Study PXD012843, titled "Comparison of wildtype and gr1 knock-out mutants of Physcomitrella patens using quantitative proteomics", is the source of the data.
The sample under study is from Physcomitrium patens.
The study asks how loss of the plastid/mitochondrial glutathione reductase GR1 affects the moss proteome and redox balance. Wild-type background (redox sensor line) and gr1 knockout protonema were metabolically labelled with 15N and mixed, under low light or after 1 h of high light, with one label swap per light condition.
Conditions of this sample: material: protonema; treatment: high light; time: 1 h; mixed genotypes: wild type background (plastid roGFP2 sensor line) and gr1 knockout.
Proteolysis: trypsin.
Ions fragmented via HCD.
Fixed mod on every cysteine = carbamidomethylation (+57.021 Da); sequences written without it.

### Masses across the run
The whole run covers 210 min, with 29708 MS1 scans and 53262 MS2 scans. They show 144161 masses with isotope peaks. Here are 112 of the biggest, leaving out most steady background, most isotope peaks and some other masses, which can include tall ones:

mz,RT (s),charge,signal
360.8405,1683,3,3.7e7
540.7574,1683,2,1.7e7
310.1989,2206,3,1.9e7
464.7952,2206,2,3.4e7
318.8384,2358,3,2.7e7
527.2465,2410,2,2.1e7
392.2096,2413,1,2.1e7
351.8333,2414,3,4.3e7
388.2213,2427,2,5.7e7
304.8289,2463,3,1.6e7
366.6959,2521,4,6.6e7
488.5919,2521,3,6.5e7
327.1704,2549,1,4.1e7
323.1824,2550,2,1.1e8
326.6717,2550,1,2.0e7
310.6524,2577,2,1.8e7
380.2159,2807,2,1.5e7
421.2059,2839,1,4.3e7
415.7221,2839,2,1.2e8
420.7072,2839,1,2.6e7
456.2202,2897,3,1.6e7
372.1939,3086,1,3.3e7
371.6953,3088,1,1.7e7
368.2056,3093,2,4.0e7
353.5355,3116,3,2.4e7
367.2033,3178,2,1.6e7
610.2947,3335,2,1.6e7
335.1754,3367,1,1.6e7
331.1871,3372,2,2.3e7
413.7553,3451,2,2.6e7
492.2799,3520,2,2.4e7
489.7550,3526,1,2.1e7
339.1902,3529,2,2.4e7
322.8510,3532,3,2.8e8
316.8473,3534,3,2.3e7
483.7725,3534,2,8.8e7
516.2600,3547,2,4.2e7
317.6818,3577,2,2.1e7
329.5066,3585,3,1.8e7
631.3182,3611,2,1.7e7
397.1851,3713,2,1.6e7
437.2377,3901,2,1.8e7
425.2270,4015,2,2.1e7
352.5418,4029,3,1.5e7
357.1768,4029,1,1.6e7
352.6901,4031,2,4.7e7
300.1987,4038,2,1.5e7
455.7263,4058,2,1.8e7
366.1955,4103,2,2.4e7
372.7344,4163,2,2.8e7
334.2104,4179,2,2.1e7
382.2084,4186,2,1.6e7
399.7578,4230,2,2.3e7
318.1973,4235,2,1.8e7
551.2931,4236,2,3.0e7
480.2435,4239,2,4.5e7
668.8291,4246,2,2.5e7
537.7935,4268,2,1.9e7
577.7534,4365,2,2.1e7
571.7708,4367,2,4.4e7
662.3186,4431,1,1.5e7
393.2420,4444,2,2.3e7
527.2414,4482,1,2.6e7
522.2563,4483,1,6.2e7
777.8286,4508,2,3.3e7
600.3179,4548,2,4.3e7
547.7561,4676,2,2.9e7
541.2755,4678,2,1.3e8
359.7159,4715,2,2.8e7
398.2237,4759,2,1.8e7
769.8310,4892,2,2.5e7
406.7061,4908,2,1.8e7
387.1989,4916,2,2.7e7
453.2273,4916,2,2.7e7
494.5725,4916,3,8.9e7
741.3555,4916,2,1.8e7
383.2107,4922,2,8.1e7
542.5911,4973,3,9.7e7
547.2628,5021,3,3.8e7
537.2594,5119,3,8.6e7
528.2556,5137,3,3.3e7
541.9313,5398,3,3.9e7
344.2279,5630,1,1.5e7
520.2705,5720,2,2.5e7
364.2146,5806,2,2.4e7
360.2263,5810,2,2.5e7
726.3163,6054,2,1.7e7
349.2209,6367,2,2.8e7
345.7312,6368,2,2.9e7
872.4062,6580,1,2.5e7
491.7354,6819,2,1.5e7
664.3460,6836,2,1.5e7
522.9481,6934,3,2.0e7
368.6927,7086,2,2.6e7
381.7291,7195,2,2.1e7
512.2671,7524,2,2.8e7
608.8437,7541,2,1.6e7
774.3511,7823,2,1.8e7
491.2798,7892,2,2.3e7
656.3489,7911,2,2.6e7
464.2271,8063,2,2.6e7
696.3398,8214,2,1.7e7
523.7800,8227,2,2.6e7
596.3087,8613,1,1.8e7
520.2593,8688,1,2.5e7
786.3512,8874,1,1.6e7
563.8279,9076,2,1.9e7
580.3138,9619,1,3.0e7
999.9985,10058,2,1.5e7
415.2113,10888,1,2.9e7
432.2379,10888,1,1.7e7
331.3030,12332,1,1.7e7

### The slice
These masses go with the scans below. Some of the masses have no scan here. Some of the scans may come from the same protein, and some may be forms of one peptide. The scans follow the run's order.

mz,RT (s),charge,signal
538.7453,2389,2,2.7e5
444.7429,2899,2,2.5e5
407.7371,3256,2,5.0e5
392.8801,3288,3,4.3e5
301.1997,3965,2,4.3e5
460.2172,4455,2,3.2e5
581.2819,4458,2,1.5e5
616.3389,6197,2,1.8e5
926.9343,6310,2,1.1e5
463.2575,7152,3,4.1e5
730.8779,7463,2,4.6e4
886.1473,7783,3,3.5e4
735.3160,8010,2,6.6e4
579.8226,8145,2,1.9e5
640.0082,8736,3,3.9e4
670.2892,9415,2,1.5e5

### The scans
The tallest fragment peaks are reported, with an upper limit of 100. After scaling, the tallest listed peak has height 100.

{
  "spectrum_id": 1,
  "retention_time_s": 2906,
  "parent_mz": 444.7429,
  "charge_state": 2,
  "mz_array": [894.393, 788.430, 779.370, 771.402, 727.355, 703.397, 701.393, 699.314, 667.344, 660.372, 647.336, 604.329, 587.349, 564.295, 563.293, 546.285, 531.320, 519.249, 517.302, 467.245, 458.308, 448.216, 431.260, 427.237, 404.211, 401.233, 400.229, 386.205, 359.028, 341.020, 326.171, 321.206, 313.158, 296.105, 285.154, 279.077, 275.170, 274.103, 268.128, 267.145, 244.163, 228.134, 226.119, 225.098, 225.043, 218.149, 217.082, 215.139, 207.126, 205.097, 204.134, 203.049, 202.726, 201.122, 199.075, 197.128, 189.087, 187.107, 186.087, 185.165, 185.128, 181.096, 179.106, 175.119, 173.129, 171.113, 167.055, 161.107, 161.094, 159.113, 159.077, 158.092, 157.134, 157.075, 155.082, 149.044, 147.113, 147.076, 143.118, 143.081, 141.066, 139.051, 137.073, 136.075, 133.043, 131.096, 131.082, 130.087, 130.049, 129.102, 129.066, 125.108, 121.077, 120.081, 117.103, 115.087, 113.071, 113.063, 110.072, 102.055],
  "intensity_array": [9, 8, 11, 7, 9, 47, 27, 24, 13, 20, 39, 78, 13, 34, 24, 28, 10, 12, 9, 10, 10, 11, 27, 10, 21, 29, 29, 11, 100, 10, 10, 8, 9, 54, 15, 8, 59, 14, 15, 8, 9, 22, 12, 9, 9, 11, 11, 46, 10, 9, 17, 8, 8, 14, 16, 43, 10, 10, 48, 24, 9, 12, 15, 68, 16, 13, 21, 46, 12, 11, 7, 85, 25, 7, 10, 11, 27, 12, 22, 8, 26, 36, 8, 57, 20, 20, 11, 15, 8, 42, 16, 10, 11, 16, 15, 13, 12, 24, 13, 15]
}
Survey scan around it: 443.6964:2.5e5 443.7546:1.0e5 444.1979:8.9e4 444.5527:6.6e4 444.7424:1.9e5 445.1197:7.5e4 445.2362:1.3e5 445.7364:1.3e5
Interpreted peaks: y1+ (147.113), y2+ (218.149), y3+ (275.170), y4+ (404.211), y5+ (517.302), y6+ (604.329), y7+ (703.397), b2+ (186.087), b3+ (285.154), y1-H2O+ (129.102), y1-NH3+ (130.087), y2-NH3+ (201.122), y4-H2O+ (386.205), b3-H2O+ (267.145), b3-NH3+ (268.128), a2+ (158.092), imm. E (102.055)
Interpretation: NAVSLEGAK (confidence 99%)

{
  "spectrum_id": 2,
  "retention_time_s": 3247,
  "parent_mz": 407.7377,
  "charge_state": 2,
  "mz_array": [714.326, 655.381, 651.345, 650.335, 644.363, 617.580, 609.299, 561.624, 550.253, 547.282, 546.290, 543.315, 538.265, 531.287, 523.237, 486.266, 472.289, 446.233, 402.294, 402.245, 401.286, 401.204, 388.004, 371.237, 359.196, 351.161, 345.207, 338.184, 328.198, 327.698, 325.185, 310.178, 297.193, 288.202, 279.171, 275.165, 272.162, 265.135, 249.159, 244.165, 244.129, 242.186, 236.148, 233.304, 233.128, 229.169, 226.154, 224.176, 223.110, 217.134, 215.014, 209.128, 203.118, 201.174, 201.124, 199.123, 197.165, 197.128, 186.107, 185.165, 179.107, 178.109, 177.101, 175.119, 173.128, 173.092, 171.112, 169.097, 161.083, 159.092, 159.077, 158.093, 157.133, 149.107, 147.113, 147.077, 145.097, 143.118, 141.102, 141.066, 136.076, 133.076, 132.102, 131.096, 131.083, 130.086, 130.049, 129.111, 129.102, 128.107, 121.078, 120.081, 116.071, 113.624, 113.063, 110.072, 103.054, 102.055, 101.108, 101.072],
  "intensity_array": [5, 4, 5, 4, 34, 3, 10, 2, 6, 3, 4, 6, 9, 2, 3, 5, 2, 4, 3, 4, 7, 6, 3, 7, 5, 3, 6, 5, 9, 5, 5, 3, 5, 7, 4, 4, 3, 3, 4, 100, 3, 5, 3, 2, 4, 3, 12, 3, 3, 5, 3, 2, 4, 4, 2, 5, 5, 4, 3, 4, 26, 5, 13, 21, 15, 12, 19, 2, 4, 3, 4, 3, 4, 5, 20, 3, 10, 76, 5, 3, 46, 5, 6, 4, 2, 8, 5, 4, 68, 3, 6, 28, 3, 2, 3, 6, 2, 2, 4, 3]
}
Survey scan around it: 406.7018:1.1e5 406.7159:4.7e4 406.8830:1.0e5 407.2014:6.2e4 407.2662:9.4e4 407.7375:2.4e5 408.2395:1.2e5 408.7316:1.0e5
Interpreted peaks: y1+ (147.113), y2+ (244.165), y3+ (359.196), y5+ (543.315), y6+ (644.363), b2+ (171.112), b3+ (272.162), y1-H2O+ (129.102), y1-NH3+ (130.086), y2-H2O+ (226.154), b4-H2O+ (325.185), a2+ (143.118), internal TALD (401.204), imm. K (101.108)
Interpretation: AVTALDPK (confidence 95%)

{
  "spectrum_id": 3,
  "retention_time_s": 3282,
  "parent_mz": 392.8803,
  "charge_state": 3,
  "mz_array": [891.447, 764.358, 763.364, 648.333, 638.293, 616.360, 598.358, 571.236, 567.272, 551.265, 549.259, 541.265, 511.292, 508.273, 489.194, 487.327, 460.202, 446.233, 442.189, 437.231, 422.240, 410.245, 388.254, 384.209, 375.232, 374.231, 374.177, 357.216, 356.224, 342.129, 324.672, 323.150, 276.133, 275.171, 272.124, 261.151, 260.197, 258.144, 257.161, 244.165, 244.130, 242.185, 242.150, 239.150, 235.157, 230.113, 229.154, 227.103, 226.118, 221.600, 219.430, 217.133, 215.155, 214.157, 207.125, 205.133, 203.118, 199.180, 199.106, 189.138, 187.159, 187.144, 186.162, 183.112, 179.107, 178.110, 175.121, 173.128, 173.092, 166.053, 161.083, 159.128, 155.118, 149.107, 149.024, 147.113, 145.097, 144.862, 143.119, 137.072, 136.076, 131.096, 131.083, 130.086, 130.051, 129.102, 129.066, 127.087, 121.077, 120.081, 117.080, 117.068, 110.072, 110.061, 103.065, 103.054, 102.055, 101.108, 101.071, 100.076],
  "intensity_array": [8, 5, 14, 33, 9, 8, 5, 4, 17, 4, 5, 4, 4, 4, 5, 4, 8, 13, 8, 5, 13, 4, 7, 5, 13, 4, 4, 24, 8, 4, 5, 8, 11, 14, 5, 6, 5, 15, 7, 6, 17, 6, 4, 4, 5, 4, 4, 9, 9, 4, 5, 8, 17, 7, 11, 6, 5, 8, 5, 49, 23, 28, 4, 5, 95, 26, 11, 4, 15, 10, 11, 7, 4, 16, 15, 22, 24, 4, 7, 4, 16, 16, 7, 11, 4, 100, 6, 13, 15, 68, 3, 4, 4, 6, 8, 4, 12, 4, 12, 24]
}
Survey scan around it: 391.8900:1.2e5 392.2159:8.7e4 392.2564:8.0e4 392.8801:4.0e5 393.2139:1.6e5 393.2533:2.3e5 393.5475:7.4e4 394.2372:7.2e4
Interpreted peaks: y1+ (147.113), y2+ (275.171), y3+ (422.240), y5+ (648.333), y5++ (324.672), y6+ (763.364), y7++ (446.233), b2+ (173.092), y1-H2O+ (129.102), y1-NH3+ (130.086), y2-H2O+ (257.161), y2-NH3+ (258.144), y7-H2O++ (437.231), b5-H2O+ (511.292), a2+ (145.097), internal DPE (342.129), internal IKD (357.216), imm. Q (101.071), imm. K (101.108), imm. E (102.055), imm. F (120.081)
Interpretation: ATIKDPEFQK (confidence 99%)

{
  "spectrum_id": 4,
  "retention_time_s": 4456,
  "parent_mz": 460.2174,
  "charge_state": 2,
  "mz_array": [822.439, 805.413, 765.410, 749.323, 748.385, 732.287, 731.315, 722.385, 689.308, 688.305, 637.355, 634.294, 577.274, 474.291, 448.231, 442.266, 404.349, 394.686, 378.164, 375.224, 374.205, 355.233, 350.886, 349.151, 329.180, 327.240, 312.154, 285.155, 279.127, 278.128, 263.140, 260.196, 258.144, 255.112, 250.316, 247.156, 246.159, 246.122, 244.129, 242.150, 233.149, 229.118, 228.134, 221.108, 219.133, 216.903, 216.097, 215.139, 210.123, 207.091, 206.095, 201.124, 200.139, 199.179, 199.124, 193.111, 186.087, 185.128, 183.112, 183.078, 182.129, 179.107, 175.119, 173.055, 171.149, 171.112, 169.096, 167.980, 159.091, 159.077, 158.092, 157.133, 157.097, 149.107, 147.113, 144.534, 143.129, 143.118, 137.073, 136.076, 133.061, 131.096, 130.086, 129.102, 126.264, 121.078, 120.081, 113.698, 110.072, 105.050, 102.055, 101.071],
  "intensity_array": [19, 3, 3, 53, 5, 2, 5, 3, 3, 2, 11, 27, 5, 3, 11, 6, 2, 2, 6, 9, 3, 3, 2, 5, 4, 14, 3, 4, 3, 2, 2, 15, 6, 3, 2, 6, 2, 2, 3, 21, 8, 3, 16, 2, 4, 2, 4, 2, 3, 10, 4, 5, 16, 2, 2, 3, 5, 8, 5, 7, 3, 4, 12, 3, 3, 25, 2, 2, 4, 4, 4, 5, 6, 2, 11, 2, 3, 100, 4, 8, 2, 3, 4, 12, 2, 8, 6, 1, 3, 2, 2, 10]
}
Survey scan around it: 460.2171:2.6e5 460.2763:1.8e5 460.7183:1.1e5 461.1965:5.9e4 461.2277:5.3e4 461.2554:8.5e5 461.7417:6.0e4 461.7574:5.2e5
Interpreted peaks: y1+ (175.119), y3+ (448.231), y4+ (577.274), y5+ (634.294), y6+ (749.323), b2+ (171.112), y1-NH3+ (158.092), y6-H2O+ (731.315), a2+ (143.118), a3+ (258.144), imm. E (102.055), imm. W (159.091)
Interpretation: GIDGESWR (confidence 98%)

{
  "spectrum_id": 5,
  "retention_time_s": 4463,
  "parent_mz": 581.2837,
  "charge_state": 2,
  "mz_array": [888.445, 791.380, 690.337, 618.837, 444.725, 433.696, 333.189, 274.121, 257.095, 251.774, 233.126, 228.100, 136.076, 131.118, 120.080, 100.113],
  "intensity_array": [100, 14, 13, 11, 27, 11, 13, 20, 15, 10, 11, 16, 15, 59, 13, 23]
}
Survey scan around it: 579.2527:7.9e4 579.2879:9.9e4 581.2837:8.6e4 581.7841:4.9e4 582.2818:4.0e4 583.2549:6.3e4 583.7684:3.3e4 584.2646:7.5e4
Interpreted peaks: y3+ (333.189), y6+ (690.337), y7+ (791.380), y8+ (888.445), y8++ (444.725), b2+ (274.121)
Interpretation: LCPTLEDGTR (confidence 90%)

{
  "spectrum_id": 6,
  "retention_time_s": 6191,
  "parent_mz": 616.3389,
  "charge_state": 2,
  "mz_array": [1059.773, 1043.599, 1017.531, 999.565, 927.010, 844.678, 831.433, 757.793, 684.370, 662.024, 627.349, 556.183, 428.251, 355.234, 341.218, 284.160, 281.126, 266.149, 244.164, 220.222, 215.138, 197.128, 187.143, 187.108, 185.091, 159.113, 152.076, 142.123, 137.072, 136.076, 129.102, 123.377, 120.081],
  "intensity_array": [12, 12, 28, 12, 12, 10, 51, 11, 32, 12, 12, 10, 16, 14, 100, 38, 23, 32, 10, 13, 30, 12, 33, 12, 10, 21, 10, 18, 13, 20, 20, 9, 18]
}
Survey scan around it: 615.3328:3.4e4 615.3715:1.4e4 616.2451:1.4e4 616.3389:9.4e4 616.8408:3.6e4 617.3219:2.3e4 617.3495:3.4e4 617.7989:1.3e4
Interpreted peaks: y2+ (244.164), y3+ (341.218), y4+ (428.251), y7+ (627.349), y8+ (684.370), y9+ (831.433), y11+ (1017.531), b2+ (215.138), y1-H2O+ (129.102), b2-H2O+ (197.128), b3-H2O+ (284.160), a2+ (187.143), internal SV-CO (159.113), internal SP (185.091), internal SV (187.108), imm. F (120.081)
Interpretation: LTSVFGGAASPPK (confidence 99%)

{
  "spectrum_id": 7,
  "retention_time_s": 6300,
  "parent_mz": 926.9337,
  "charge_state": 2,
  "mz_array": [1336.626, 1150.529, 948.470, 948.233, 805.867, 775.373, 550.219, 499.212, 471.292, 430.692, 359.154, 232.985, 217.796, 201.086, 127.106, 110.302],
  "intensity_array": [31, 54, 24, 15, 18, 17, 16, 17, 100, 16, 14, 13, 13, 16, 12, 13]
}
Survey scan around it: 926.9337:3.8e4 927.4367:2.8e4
Interpreted peaks: y4+ (471.292), y9+ (948.470), y11+ (1150.529), y13+ (1336.626), b2+ (201.086), b6-H2O+ (499.212)
Interpretation: EASGTASVSDSAFGDPVQK (confidence 90%)

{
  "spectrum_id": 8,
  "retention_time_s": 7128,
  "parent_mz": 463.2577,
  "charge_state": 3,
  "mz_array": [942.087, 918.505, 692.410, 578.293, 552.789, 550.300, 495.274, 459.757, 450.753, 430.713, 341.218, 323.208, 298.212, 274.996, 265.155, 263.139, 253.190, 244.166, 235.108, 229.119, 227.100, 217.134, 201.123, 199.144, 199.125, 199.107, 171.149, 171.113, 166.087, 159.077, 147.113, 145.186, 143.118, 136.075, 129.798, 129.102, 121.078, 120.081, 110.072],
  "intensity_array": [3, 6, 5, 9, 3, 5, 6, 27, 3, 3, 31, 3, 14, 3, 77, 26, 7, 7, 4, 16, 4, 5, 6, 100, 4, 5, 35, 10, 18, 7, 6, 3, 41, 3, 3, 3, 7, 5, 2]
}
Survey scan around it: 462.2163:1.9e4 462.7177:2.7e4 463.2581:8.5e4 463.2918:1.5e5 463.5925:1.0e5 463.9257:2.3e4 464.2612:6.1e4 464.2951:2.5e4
Interpreted peaks: y1+ (147.113), y2+ (244.166), y3+ (341.218), y6+ (692.410), y8+ (918.505), y8++ (459.757), y9++ (495.274), y10++ (552.789), b2+ (171.113), y1-H2O+ (129.102), y3-H2O+ (323.208), y8-H2O++ (450.753), a2+ (143.118), internal PETIH (578.293), imm. H (110.072)
Interpretation: GLLDAPETIHPPK (confidence 99%)

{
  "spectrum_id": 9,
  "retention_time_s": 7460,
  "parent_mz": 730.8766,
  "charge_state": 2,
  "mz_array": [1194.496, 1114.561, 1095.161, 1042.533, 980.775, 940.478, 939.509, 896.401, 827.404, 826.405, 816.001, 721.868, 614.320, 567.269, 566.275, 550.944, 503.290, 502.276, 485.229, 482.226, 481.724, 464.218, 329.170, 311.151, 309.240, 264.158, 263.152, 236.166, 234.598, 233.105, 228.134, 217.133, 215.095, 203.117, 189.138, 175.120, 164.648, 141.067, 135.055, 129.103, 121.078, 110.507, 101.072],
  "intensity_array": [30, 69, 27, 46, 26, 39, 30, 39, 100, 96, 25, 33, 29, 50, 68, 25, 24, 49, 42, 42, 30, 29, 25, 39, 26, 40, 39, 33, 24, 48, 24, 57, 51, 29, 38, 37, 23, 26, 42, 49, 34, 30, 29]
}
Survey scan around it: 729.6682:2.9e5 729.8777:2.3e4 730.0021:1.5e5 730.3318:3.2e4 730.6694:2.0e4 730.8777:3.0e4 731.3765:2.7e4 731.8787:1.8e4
Interpreted peaks: -
Interpretation: no reliable match

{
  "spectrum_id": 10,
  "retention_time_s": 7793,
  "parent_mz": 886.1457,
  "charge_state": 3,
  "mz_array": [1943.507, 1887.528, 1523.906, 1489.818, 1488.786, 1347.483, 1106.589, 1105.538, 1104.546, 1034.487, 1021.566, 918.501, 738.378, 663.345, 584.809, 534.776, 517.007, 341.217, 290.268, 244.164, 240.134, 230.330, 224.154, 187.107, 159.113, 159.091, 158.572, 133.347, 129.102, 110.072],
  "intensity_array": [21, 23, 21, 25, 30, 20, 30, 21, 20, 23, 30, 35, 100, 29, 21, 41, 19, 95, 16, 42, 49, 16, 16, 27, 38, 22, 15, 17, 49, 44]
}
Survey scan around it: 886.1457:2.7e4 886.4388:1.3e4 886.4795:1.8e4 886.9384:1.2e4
Interpreted peaks: y2+ (244.164), y3+ (341.217), y8+ (918.501), y14+ (1488.786), y20++ (1106.589), b2+ (187.107), b9++ (534.776), b12++ (663.345), y1-H2O+ (129.102), a2+ (159.113), imm. H (110.072)
Interpretation: SVEKPIYNHVTGLLDAPETIHPPK at M+1 (confidence 90%)

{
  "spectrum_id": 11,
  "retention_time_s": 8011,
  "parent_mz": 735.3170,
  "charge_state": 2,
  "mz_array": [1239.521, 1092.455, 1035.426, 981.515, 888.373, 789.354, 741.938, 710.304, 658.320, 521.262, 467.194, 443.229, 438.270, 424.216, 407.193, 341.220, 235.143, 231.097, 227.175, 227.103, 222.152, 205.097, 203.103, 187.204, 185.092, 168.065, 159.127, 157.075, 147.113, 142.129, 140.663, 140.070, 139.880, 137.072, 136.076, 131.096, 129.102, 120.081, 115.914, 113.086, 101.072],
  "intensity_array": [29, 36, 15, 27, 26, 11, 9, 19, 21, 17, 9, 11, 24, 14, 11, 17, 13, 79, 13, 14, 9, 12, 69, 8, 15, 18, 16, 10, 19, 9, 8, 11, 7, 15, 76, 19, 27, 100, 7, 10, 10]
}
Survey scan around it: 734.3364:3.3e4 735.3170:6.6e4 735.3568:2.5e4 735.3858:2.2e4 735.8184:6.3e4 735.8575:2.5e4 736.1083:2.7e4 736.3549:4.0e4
Interpreted peaks: y1+ (147.113), y3+ (424.216), y5+ (658.320), y7+ (888.373), y8+ (1035.426), y9+ (1092.455), y10+ (1239.521), b2+ (231.097), y1-H2O+ (129.102), y3-NH3+ (407.193), a2+ (203.103), internal FG (205.097), internal FGFD (467.194), imm. F (120.081), imm. Y (136.076)
Interpretation: TEFGFDDAYNYK (confidence 99%)

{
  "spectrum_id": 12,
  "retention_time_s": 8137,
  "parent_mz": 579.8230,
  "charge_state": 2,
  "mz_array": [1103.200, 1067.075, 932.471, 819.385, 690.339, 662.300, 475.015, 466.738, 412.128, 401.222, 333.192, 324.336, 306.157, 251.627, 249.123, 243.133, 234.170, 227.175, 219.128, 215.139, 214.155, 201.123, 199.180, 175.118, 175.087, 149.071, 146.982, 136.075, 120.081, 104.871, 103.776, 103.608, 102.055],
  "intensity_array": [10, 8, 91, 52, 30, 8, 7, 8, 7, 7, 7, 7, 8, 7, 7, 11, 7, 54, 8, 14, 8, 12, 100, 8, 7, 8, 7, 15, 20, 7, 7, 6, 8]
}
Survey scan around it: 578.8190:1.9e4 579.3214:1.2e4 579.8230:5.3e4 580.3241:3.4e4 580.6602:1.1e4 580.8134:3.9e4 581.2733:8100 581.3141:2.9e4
Interpreted peaks: y1+ (175.118), y3+ (333.192), y6+ (690.339), y7+ (819.385), y8+ (932.471), y8++ (466.738), b2+ (227.175), a2+ (199.180), internal IE-CO (215.139), internal IE (243.133), imm. E (102.055)
Interpretation: LIIEDLESAR (confidence 99%)

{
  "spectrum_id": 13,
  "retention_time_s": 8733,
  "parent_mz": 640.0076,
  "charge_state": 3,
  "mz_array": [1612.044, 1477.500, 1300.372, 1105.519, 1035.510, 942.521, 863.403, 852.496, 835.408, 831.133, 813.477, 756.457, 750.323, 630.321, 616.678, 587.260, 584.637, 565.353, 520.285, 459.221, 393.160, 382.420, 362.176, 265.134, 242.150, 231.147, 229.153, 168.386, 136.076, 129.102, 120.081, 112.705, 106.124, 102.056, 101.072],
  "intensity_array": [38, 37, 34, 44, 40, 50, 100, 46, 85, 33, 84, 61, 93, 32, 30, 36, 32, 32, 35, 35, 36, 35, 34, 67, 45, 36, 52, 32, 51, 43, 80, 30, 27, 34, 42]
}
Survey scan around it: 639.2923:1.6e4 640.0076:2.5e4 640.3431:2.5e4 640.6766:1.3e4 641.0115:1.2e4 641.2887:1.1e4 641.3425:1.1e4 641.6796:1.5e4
Interpreted peaks: y7+ (756.457), y8+ (813.477), y9+ (942.521), b4+ (587.260), b5+ (750.323), b6+ (863.403), b8+ (1105.519), y1-H2O+ (129.102), a6+ (835.408), imm. Q (101.072), imm. E (102.056), imm. Y (136.076)
Interpretation: WRDEYILEGPQASLLK (confidence 90%)

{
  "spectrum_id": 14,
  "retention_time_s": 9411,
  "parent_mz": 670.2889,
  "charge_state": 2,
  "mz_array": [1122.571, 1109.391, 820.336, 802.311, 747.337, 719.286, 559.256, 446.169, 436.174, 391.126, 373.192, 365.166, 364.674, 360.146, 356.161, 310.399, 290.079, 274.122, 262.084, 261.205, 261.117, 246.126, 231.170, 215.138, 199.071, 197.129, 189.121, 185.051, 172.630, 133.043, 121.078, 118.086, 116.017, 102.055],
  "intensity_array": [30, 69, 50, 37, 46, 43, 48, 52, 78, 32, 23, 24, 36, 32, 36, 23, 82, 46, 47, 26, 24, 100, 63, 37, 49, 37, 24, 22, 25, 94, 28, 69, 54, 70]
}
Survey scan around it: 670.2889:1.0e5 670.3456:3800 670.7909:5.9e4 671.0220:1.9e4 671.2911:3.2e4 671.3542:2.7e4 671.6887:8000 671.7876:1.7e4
Interpreted peaks: y1+ (118.086), y2+ (231.170), b2+ (274.122), b4+ (446.169), b5+ (559.256), b6+ (719.286), b7+ (820.336), b9+ (1109.391), b7-H2O+ (802.311), a1+ (133.043), a2+ (246.126), internal CT (262.084), internal CE (290.079), internal TCE (391.126), imm. E (102.055)
Interpretation: CIGDLCTCELV (confidence 99%)

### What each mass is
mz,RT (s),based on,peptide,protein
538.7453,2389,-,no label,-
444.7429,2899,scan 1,NAVSLEGAK,Phosphoribulokinase (A0A2K1IYD5)
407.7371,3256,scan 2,AVTALDPK,a variant or close relative of Phosphoribulokinase (A0A2K1IYD5)
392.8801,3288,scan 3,ATIKDPEFQK,Tryptophan synthase (A0A7I4C9R9)
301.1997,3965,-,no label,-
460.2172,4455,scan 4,GIDGESWR,Uncharacterized protein (A0A2K1JC80)
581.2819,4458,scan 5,LCPTLEDGTR,Tryptophan synthase (A0A7I4C9R9)
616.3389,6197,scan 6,LTSVFGGAASPPK,a variant or close relative of Phosphoribulokinase (A0A2K1IYD5)
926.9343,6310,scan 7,EASGTASVSDSAFGDPVQK,Uncharacterized protein (A0A2K1JC80)
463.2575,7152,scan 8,GLLDAPETIHPPK,Phosphoribulokinase (A0A2K1IYD5)
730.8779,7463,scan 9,no label,-
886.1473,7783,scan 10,SVEKPIYNHVTGLLDAPETIHPPK at M+1,Phosphoribulokinase (A0A2K1IYD5)
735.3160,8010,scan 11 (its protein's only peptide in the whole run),TEFGFDDAYNYK,Enoyl reductase (ER) domain-containing protein (A0A2K1JJD2) (rests on one peptide)
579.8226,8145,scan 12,LIIEDLESAR,Photolyase/cryptochrome alpha/beta domain-containing protein (A0A2K1KTM8)
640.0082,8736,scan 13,WRDEYILEGPQASLLK,Photolyase/cryptochrome alpha/beta domain-containing protein (A0A2K1KTM8)
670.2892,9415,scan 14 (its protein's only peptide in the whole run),CIGDLCTCELV,Uncharacterized protein (A0A2K1K439) (rests on one peptide)

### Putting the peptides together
- Scans 1, 2, 6, 8 and 10: 5 peptides of Phosphoribulokinase (LOC112295939, A0A2K1IYD5) or of its close relatives.
- Scans 3 and 5: 2 peptides of Tryptophan synthase (LOC112273855, A0A7I4C9R9). These scans cover residues 134-143 and 466-475 of its 499 residues.
- Scans 4 and 7: 2 peptides of Uncharacterized protein (LOC112292928, A0A2K1JC80). These scans cover residues 145-171 of its 197 residues.
- Scans 12 and 13: 2 peptides of Photolyase/cryptochrome alpha/beta domain-containing protein (LOC112280026, A0A2K1KTM8). These scans cover residues 346-361 and 807-816 of its 821 residues.